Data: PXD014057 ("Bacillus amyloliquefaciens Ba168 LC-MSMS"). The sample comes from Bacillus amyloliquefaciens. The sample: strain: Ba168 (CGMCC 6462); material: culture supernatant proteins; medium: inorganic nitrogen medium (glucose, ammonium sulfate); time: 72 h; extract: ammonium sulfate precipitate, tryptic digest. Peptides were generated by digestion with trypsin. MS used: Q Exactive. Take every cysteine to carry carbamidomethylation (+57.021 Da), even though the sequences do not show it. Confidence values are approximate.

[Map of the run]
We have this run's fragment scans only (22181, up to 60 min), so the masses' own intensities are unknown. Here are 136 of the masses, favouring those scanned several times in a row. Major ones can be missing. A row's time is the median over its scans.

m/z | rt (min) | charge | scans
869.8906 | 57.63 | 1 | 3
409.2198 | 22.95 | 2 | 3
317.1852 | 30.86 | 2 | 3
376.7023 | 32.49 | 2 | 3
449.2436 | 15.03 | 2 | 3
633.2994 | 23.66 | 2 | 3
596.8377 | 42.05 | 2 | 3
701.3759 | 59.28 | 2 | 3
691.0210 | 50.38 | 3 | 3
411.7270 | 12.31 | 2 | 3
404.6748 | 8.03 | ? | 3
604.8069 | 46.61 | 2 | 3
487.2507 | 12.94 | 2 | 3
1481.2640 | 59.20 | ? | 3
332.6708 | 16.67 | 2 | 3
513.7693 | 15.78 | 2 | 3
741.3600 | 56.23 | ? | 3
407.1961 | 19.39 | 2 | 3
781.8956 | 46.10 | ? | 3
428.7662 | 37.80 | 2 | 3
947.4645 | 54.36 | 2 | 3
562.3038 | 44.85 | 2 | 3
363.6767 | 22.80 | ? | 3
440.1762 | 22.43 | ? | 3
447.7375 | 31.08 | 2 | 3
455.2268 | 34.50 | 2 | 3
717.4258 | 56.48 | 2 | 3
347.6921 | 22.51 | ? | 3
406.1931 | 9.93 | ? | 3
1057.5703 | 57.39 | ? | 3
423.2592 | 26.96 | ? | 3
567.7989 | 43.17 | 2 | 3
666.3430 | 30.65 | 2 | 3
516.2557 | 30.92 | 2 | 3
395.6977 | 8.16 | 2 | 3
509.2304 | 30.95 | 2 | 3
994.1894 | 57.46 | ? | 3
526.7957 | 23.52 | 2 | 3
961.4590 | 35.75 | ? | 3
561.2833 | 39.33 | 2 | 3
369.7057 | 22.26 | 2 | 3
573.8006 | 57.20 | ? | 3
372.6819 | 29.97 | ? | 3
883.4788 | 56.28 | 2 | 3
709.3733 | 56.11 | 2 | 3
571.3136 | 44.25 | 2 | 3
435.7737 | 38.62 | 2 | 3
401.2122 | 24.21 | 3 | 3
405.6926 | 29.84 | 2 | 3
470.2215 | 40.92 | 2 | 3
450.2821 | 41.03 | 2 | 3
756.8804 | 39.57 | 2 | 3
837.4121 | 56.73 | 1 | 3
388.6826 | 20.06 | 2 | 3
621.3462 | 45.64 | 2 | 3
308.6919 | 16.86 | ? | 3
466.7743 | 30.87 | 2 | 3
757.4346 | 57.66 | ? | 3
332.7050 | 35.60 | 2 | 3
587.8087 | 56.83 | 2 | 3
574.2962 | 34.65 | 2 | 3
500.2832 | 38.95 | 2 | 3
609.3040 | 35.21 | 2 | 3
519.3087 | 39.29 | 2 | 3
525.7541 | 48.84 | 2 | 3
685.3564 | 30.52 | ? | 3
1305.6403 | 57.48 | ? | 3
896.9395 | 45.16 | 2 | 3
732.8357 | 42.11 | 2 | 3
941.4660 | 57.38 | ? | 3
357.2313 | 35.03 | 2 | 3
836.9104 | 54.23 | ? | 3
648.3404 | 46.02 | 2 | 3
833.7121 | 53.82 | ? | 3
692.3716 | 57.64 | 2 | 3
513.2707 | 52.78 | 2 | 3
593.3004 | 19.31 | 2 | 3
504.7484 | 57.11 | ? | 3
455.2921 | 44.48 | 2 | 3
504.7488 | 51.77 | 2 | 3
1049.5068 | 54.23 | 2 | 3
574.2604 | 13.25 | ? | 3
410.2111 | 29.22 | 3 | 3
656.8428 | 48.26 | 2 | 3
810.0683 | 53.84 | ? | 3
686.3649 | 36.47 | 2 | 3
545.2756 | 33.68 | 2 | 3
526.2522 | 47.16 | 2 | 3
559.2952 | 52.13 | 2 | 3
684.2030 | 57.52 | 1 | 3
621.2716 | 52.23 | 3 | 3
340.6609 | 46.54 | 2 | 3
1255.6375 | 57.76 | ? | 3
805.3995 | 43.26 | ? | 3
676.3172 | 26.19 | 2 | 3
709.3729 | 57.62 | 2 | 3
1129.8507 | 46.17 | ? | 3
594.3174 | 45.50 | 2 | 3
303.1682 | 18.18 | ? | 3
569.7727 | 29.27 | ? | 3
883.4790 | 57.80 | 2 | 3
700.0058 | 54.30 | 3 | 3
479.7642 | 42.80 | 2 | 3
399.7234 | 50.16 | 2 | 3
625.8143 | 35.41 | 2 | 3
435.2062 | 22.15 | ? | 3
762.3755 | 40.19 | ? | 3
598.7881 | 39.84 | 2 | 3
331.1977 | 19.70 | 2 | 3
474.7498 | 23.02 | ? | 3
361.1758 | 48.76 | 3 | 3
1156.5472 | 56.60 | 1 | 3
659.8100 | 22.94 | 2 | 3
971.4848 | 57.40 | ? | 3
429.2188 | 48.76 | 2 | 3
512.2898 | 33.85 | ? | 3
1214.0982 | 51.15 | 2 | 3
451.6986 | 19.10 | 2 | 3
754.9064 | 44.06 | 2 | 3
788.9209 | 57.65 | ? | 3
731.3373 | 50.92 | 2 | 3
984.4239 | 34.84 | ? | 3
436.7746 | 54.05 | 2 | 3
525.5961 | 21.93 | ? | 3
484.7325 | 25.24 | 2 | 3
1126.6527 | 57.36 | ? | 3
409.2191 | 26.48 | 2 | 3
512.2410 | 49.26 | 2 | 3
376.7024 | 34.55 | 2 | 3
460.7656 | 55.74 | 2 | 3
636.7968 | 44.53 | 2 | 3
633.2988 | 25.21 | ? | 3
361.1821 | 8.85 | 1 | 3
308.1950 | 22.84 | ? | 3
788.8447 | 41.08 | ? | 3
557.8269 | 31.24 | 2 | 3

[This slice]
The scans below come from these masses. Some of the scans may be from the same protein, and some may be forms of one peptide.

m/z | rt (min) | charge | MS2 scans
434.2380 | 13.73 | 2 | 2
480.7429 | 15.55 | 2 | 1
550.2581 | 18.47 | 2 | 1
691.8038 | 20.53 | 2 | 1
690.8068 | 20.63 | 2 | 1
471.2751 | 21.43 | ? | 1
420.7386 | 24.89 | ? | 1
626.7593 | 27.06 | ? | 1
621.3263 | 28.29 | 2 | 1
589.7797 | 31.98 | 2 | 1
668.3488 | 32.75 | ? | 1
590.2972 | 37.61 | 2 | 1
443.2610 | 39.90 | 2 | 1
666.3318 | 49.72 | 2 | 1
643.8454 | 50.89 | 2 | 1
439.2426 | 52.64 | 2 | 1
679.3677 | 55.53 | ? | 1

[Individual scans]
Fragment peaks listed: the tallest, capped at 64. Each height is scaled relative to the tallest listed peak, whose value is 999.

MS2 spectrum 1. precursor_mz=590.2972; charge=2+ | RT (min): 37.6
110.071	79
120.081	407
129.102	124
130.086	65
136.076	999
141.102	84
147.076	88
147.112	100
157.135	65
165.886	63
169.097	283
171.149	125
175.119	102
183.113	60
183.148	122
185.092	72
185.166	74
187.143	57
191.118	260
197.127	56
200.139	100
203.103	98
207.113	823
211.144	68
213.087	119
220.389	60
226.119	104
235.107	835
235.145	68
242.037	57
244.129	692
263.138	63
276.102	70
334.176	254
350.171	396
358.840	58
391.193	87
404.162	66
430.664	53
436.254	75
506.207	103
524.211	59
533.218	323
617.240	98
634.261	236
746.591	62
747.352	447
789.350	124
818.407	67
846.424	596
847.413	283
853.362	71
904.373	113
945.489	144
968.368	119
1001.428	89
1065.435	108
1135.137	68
Peak identities: 129.102 -> y1-H2O | 130.086 -> y1-NH3 | 136.076 -> imm. Y | 147.112 -> y1 | 207.113 -> a2 | 235.107 -> b2 | 235.145 -> internal-YV-CO | 263.138 -> internal-YV | 334.176 -> b3 | 506.207 -> y4 | 617.240 -> y5-NH3 | 634.261 -> y5 | 747.352 -> y6 | 846.424 -> y7 | 945.489 -> y8
Candidate: AYVVLQDDEK (confidence 99%)
From: Acyl--CoA ligase (PV946_04275, A0AAP4DH55)

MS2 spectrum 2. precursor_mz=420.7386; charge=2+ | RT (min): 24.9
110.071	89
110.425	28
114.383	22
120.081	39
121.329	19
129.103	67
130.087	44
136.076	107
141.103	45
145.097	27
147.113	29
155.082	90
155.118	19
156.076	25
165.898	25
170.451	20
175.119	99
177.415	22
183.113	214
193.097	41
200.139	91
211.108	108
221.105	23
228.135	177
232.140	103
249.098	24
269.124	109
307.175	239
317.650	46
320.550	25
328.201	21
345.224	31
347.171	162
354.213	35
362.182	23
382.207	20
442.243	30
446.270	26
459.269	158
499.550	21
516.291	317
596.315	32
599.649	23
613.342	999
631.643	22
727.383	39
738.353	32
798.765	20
Peak identities: 155.082 -> internal-PG | 175.119 -> y1 | 200.139 -> a2 | 211.108 -> b2-NH3 | 228.135 -> b2 | 232.140 -> y2 | 269.124 -> internal-NPG | 307.175 -> y6²⁺ | 328.201 -> y3-NH3 | 345.224 -> y3 | 354.213 -> a4 | 382.207 -> b4 | 442.243 -> y4-NH3 | 459.269 -> y4 | 516.291 -> y5 | 596.315 -> y6-NH3 | 613.342 -> y6 | 727.383 -> y7
Candidate: INPGNIGR (confidence 99%)
From: 4-hydroxy-3-methylbut-2-en-1-yl diphosphate synthase (flavodoxin) (ispG, A0AAP7TAU4)

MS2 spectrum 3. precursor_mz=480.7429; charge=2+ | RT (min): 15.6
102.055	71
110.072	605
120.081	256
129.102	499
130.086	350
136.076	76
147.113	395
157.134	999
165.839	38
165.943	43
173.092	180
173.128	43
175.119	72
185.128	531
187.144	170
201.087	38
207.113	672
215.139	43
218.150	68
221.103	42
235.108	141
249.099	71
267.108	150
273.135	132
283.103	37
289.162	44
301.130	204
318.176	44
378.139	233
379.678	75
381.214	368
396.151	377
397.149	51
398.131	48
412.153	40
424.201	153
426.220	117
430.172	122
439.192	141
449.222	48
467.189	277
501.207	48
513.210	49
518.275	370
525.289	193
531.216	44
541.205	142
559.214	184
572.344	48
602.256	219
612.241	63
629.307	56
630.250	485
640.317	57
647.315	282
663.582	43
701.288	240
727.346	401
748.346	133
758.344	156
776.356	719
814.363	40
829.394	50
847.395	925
Peak identities: 102.055 -> imm. E | 110.072 -> imm. H | 129.102 -> y1-H2O | 130.086 -> y1-NH3 | 136.076 -> imm. Y | 147.113 -> y1 | 157.134 -> a2 | 173.092 -> internal-AE-CO | 185.128 -> b2 | 201.087 -> internal-AE | 207.113 -> internal-YA-CO | 218.150 -> y2 | 235.108 -> internal-YA | 249.099 -> internal-EH-H2O | 267.108 -> internal-EH | 273.135 -> internal-HY-CO | 301.130 -> internal-HY | 378.139 -> internal-EEH-H2O | 379.678 -> y6-H2O²⁺ | 381.214 -> y3 | 396.151 -> internal-EEH | 424.201 -> y7²⁺ | 430.172 -> internal-EHY | 467.189 -> internal-AEEH | 501.207 -> internal-EHYA | 518.275 -> y4 | 559.214 -> internal-EEHY | 629.307 -> y5-H2O | 647.315 -> y5 | 758.344 -> y6-H2O | 776.356 -> y6 | 847.395 -> y7
Candidate: LAEEHYAK (confidence 99%)
From: 4-hydroxy-3-methylbut-2-en-1-yl diphosphate synthase (flavodoxin) (ispG, A0AAP7TAU4)

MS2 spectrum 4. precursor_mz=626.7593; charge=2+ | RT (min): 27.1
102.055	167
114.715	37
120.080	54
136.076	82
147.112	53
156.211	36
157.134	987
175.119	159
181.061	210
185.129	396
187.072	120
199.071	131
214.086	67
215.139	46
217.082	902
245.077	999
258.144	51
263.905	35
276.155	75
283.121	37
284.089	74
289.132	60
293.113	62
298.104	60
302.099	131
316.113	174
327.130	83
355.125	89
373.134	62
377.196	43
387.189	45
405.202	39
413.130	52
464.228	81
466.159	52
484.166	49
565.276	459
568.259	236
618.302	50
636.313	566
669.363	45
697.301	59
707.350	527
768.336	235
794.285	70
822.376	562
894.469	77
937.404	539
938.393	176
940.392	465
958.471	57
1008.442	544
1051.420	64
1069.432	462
Peak identities: 102.055 -> imm. E | 175.119 -> y1 | 187.072 -> internal-AD | 217.082 -> a2 | 245.077 -> b2 | 289.132 -> y2-NH3 | 298.104 -> b3-H2O | 302.099 -> internal-ADD | 316.113 -> b3 | 373.134 -> internal-ADDA | 377.196 -> y3 | 413.130 -> b4-H2O | 464.228 -> y4 | 565.276 -> y5 | 618.302 -> y6-H2O | 636.313 -> y6 | 707.350 -> y7 | 822.376 -> y8 | 937.404 -> y9 | 1008.442 -> y10
Candidate: DEADDAATSAMR (confidence 99%)
From: Fructose-1,6-bisphosphatase (glpX, A0A9Q3LIS9)
Probably mixed in: ALEGDAEYEEK, charge 2, m/z 627.28; its peaks: 147.112 -> y1 | 185.129 -> b2 | 276.155 -> y2 | 568.259 -> y4 | 697.301 -> y5 | 768.336 -> y6 | 940.392 -> y8 | 1069.432 -> y9

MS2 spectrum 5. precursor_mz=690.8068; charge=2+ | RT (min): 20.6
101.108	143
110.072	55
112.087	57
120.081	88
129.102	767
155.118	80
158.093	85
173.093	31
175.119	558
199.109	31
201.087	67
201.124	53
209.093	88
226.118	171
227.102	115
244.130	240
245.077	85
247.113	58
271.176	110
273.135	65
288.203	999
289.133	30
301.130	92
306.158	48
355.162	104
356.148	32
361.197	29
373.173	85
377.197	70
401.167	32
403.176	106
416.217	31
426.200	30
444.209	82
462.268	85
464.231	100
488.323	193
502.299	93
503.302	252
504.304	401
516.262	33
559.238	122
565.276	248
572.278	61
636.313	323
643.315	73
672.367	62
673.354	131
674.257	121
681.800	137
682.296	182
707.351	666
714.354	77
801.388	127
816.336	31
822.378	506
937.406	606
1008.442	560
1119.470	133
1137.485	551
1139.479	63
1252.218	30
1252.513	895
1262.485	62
Against scan 4, this peptide measures about 128.09 Da heavier. Shared peaks include that scan's y3, y4, y5, y6, y7, y8, y9 and y10. Moved by the same mass: scan 4's b2 to 373.173 (b3 here), b3 to 444.209 (b4 here).
Peak identities: 101.108 -> a1 | 112.087 -> imm. R-NH3 | 158.093 -> y1-NH3 | 173.093 -> internal-AT | 175.119 -> y1 | 201.087 -> internal-EA | 226.118 -> b2-H2O | 227.102 -> b2-NH3 | 244.130 -> b2 | 245.077 -> internal-DE | 289.133 -> y2-NH3 | 306.158 -> y2 | 355.162 -> b3-H2O | 356.148 -> b3-NH3 | 373.173 -> b3 | 377.197 -> y3 | 403.176 -> y8-NH3²⁺ | 416.217 -> a4 | 426.200 -> b4-H2O | 444.209 -> b4 | 464.231 -> y4 | 559.238 -> b5 | 565.276 -> y5 | 636.313 -> y6 | 674.257 -> b6 | 681.800 -> precursor-H2O²⁺ | 682.296 -> precursor-NH3²⁺ | 707.351 -> y7 | 816.336 -> b8 | 822.378 -> y8 | 937.406 -> y9 | 1008.442 -> y10 | 1119.470 -> y11-H2O | 1137.485 -> y11 | 1252.513 -> y12
Candidate: KDEADDAATSAMR (confidence 99%)
From: Fructose-1,6-bisphosphatase (glpX, A0A9Q3LIS9)

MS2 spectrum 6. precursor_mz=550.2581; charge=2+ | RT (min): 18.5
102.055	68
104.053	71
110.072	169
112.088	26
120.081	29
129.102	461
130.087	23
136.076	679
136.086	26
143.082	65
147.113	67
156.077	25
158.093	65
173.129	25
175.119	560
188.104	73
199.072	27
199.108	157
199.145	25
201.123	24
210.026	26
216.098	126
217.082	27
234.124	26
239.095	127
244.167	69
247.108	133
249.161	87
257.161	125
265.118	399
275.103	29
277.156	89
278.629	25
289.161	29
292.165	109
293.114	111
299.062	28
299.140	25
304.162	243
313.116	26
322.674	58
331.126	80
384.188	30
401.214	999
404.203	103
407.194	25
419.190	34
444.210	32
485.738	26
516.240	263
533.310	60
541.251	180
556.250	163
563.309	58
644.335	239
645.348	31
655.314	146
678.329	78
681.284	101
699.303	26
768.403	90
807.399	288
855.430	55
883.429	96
Peak identities: 102.055 -> a1 | 112.088 -> imm. R-NH3 | 136.076 -> imm. Y | 158.093 -> y1-NH3 | 175.119 -> y1 | 265.118 -> a2 | 275.103 -> b2-H2O | 292.165 -> internal-YK | 293.114 -> b2 | 304.162 -> y2 | 322.674 -> y5²⁺ | 384.188 -> y3-NH3 | 401.214 -> y3 | 404.203 -> y6²⁺ | 407.194 -> internal-YKD | 485.738 -> y7²⁺ | 516.240 -> y4 | 541.251 -> precursor-H2O²⁺ | 644.335 -> y5 | 681.284 -> b5-H2O | 699.303 -> b5 | 807.399 -> y6
Candidate: EYYKDPER (confidence 99%)
From: Acyl--CoA ligase (PV946_04275, A0AAP4DH55)

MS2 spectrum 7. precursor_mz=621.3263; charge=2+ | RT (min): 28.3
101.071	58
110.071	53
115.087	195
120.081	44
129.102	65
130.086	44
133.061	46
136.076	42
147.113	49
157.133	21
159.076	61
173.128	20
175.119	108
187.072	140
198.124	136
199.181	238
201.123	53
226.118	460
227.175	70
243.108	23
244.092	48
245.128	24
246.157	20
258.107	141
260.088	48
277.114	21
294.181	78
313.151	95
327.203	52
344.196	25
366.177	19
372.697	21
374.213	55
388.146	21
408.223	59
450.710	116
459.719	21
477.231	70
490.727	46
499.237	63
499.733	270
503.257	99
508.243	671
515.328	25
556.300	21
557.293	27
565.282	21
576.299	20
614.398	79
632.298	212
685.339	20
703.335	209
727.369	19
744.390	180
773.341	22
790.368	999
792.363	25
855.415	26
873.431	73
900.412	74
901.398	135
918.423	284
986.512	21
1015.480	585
Peak identities: 101.071 -> imm. Q | 159.076 -> internal-SA | 175.119 -> y1 | 198.124 -> internal-PQ-CO | 199.181 -> a2 | 226.118 -> internal-PQ | 227.175 -> b2 | 246.157 -> y2 | 258.107 -> internal-EQ | 313.151 -> internal-PQS | 374.213 -> y3 | 450.710 -> y8-H2O²⁺ | 459.719 -> y8²⁺ | 499.237 -> y9-H2O²⁺ | 499.733 -> y9-NH3²⁺ | 503.257 -> y4 | 508.243 -> y9²⁺ | 632.298 -> y5 | 703.335 -> y6 | 773.341 -> y7-NH3 | 790.368 -> y7 | 900.412 -> y8-H2O | 901.398 -> y8-NH3 | 918.423 -> y8 | 1015.480 -> y9
Candidate: LLPQSAEEQAR (confidence 99%)
From: Fructose-1,6-bisphosphatase (glpX, A0A9Q3LIS9)

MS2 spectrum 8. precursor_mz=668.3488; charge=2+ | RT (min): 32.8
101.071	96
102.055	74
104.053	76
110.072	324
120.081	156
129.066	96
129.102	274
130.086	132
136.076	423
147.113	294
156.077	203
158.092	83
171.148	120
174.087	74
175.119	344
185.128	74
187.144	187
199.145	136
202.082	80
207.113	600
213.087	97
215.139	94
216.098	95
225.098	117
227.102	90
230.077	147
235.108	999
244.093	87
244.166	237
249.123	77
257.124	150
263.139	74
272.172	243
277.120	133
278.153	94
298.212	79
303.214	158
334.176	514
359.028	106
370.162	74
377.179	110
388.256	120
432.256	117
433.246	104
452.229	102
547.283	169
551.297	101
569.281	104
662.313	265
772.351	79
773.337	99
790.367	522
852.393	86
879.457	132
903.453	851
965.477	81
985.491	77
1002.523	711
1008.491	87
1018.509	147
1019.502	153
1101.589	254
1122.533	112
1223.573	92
Compared with scan 1, the neutral mass is about 156.10 Da heavier. Recurring here: that scan's b2 and b3. Shifted by that mass: scan 1's y1 to 303.214 (y2 here), y4 to 662.313 (y5 here), y5 to 790.367 (y6 here), y6 to 903.453 (y7 here), y7 to 1002.523 (y8 here).
Peak identities: 101.071 -> imm. Q | 102.055 -> imm. E | 136.076 -> imm. Y | 158.092 -> y1-NH3 | 171.148 -> internal-VV-CO | 175.119 -> y1 | 199.145 -> internal-VV | 207.113 -> a2 | 216.098 -> internal-QD-CO | 235.108 -> b2 | 244.093 -> internal-QD | 263.139 -> internal-YV | 303.214 -> y2 | 334.176 -> b3 | 432.256 -> y3 | 433.246 -> b4 | 452.229 -> y7²⁺ | 547.283 -> y4 | 551.297 -> y9²⁺ | 662.313 -> y5 | 772.351 -> y6-H2O | 773.337 -> y6-NH3 | 790.367 -> y6 | 903.453 -> y7 | 985.491 -> y8-NH3 | 1002.523 -> y8 | 1101.589 -> y9
Candidate: AYVVLQDDEKR (confidence 99%)
From: Acyl--CoA ligase (PV946_04275, A0AAP4DH55)

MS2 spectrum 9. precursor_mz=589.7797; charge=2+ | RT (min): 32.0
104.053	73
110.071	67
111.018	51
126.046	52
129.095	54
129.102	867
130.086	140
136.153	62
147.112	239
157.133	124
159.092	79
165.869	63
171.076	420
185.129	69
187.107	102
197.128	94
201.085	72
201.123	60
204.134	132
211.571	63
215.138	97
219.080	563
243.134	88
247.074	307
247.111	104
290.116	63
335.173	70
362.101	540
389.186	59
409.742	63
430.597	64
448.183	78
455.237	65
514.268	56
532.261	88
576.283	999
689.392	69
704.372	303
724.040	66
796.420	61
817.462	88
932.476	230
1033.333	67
Peak identities: 104.053 -> imm. M | 129.102 -> y1-H2O | 130.086 -> y1-NH3 | 147.112 -> y1 | 187.107 -> y2-NH3 | 204.134 -> y2 | 219.080 -> a2 | 247.074 -> b2 | 335.173 -> y3 | 362.101 -> b3 | 532.261 -> y10²⁺ | 576.283 -> y6 | 704.372 -> y7 | 817.462 -> y8 | 932.476 -> y9
Candidate: DMDIKPGSMGK (confidence 99%)
From: Acyl--CoA ligase (PV946_04275, A0AAP4DH55)

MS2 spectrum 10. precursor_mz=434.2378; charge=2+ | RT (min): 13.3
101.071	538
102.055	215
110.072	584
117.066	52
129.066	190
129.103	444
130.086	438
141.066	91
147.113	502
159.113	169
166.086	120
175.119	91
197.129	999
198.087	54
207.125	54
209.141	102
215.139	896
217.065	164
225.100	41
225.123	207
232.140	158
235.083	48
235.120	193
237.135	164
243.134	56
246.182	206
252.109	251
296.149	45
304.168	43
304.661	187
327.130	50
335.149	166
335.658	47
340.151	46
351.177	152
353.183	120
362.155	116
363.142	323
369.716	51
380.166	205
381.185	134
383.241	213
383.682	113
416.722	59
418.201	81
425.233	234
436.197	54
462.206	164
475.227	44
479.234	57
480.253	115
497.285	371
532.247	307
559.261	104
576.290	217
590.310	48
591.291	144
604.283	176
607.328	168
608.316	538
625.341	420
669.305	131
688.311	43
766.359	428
Peak identities: 101.071 -> imm. Q | 102.055 -> a1 | 110.072 -> imm. H | 129.103 -> y1-H2O | 130.086 -> y1-NH3 | 147.113 -> y1 | 209.141 -> internal-HV-CO | 215.139 -> a2 | 225.123 -> b2-H2O | 237.135 -> internal-HV | 243.134 -> b2 | 246.182 -> y2 | 252.109 -> internal-NH | 304.661 -> y5-NH3²⁺ | 351.177 -> internal-NHV | 353.183 -> b3-H2O | 369.716 -> y6²⁺ | 380.166 -> internal-QNH | 383.241 -> y3 | 425.233 -> precursor-H2O²⁺ | 479.234 -> internal-QNHV | 480.253 -> y4-NH3 | 497.285 -> y4 | 604.283 -> b5-H2O | 608.316 -> y5-NH3 | 625.341 -> y5
Candidate: ELQNHVK (confidence 95%)
From: Acyl--CoA ligase (PV946_04275, A0AAP4DH55)

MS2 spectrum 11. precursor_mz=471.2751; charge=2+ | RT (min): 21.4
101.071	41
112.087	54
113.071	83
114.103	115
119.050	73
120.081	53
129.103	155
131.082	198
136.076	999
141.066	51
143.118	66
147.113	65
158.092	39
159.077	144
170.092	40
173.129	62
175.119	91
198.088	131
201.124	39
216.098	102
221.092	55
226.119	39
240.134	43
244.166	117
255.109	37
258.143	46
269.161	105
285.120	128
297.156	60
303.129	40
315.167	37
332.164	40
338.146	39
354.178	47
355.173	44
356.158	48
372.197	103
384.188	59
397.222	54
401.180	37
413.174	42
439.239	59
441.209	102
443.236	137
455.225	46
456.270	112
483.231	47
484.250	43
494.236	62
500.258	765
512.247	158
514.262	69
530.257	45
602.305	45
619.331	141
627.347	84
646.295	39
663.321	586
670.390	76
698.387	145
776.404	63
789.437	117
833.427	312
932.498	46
Peak identities: 112.087 -> imm. R-NH3 | 129.103 -> y1-H2O | 147.113 -> y1 | 244.166 -> y2 | 401.180 -> b3 | 514.262 -> b4 | 627.347 -> b5 | 670.390 -> a6 | 698.387 -> b6
Candidate: REDLIAPK (confidence 90%)
From: Acyl--CoA ligase (PV946_04275, A0AAP4DH55)

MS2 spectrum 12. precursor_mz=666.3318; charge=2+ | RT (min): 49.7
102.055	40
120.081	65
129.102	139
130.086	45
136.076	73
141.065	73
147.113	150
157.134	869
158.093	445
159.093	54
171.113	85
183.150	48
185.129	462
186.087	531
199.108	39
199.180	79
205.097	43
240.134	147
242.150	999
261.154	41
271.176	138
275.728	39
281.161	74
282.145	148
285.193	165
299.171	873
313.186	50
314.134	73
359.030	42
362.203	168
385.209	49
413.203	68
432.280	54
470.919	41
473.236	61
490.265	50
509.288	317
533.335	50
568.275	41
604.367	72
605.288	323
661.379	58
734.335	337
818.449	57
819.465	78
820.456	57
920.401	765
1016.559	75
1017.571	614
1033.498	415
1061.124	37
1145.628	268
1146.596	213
Peak identities: 102.055 -> imm. E | 129.102 -> y1-H2O | 130.086 -> y1-NH3 | 147.113 -> y1 | 157.134 -> internal-AL-CO | 158.093 -> a2 | 159.093 -> imm. W | 185.129 -> internal-AL | 186.087 -> b2 | 261.154 -> y3 | 271.176 -> a3 | 281.161 -> b3-H2O | 282.145 -> b3-NH3 | 299.171 -> b3 | 362.203 -> y4 | 473.236 -> y5-NH3 | 490.265 -> y5 | 605.288 -> y6 | 734.335 -> y7 | 920.401 -> y8 | 1033.498 -> y9 | 1146.596 -> y10
Candidate: NALIWEDQTGGK (confidence 99%)
From: Acyl--CoA ligase (PV946_04275, A0AAP4DH55)

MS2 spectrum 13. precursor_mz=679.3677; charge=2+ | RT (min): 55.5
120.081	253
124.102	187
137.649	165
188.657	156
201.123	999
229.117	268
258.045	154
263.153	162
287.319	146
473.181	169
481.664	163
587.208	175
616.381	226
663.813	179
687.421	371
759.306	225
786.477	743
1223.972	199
Peak identities: 201.123 -> a2 | 229.117 -> b2 | 473.181 -> b4 | 616.381 -> y5 | 687.421 -> y6 | 786.477 -> y7
Candidate: DIEDVVATILNR (confidence 90%)
From: Fructose-1,6-bisphosphatase (glpX, A0A9Q3LIS9)

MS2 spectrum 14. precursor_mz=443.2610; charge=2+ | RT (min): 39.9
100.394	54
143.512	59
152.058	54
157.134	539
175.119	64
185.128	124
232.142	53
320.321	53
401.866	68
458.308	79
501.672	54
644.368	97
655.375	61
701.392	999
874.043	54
Peak identities: 157.134 -> a2 | 175.119 -> y1 | 185.128 -> b2 | 232.142 -> y2 | 458.308 -> y4 | 644.368 -> y6 | 701.392 -> y7
Candidate: ALGGEIIGR (confidence 99%)
From: Fructose-1,6-bisphosphatase (glpX, A0A9Q3LIS9)

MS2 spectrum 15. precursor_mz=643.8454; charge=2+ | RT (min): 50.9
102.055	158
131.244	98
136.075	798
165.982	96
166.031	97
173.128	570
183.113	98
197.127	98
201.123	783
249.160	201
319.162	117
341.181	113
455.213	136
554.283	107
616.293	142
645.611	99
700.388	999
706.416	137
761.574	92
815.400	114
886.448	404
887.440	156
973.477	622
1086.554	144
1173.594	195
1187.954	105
Peak identities: 102.055 -> imm. E | 173.128 -> a2 | 183.113 -> b2-H2O | 197.127 -> internal-PV | 201.123 -> b2 | 455.213 -> internal-PVEE | 554.283 -> internal-PVEEV | 700.388 -> y6 | 815.400 -> y7 | 886.448 -> y8 | 973.477 -> y9 | 1086.554 -> y10 | 1173.594 -> y11
Candidate: ISLSADPVEEVK (confidence 99%)
From: 4-hydroxy-3-methylbut-2-en-1-yl diphosphate synthase (flavodoxin) (ispG, A0AAP7TAU4)

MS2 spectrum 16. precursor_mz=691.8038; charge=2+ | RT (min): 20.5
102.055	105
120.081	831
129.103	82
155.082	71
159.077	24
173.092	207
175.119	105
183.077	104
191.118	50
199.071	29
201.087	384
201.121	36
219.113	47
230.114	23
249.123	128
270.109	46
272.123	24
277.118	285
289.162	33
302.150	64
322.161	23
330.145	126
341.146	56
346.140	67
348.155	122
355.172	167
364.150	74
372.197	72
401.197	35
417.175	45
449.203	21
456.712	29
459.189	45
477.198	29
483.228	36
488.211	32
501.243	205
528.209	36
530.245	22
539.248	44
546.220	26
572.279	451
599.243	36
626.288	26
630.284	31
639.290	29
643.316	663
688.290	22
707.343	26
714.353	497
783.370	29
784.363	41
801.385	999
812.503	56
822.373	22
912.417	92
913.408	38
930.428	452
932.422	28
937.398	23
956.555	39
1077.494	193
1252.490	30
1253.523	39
Peak identities: 102.055 -> imm. E | 175.119 -> y1 | 364.150 -> b7-H2O²⁺ | 459.189 -> b9²⁺ | 707.343 -> y7 | 822.373 -> y8 | 937.398 -> y9 | 1252.490 -> y12
Candidate: KDEADDAATSAMR selected as M+2 (confidence 45%)
From: Fructose-1,6-bisphosphatase (glpX, A0A9Q3LIS9), if the peptide is right

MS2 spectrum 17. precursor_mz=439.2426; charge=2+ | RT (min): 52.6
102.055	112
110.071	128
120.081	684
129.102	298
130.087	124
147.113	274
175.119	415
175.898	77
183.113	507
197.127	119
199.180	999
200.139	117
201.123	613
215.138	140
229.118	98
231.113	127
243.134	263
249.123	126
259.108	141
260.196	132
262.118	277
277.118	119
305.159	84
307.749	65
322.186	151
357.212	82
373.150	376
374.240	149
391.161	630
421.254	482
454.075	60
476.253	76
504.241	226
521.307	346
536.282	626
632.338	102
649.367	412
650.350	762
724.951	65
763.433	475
Peak identities: 102.055 -> a1 | 120.081 -> imm. F | 175.119 -> y1 | 201.123 -> a2 | 229.118 -> b2 | 305.159 -> y2-NH3 | 322.186 -> y2 | 421.254 -> y3 | 536.282 -> y4 | 632.338 -> y5-NH3 | 649.367 -> y5
Candidate: EVIDVFR (confidence 90%)
From: Acyl--CoA ligase (PV946_04275, A0AAP4DH55)

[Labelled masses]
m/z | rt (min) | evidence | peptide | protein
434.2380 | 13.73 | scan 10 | ELQNHVK | Acyl--CoA ligase (A0AAP4DH55)
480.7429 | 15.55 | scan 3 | LAEEHYAK | ispG
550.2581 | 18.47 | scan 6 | EYYKDPER | Acyl--CoA ligase (A0AAP4DH55)
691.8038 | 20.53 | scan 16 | KDEADDAATSAMR selected as M+2 (only a guess) | glpX, if the peptide is right
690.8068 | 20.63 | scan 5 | KDEADDAATSAMR | glpX
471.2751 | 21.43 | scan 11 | REDLIAPK | Acyl--CoA ligase (A0AAP4DH55)
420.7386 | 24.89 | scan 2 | INPGNIGR | ispG
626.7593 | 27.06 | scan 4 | DEADDAATSAMR | glpX
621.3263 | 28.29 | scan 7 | LLPQSAEEQAR | glpX
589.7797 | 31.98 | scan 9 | DMDIKPGSMGK | Acyl--CoA ligase (A0AAP4DH55)
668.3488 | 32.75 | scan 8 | AYVVLQDDEKR | Acyl--CoA ligase (A0AAP4DH55)
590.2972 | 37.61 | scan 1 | AYVVLQDDEK | Acyl--CoA ligase (A0AAP4DH55)
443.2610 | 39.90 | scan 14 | ALGGEIIGR | glpX
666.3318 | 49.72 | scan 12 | NALIWEDQTGGK | Acyl--CoA ligase (A0AAP4DH55)
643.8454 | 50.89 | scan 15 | ISLSADPVEEVK | ispG
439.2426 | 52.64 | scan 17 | EVIDVFR | Acyl--CoA ligase (A0AAP4DH55)
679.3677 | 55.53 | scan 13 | DIEDVVATILNR | glpX

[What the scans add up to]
- Scans 1, 6, 8, 9, 10, 11, 12 and 17: 8 peptides of Acyl--CoA ligase (PV946_04275, A0AAP4DH55). These scans cover residues 4-11, 29-40, 301-307, 332-342, 379-386, 461-471 and 478-484 of its 528 residues.
- Scans 2, 3 and 15: 3 peptides of 4-hydroxy-3-methylbut-2-en-1-yl diphosphate synthase (flavodoxin) (ispG, A0AAP7TAU4). These scans cover residues 105-112, 236-247 and 353-360 of its 375 residues.
- Scans 4, 5, 7, 13 and 14: 5 peptides of Fructose-1,6-bisphosphatase (glpX, A0A9Q3LIS9). These scans cover residues 29-41, 153-164 and 223-242 of its 321 residues. Scan 16 may belong here too.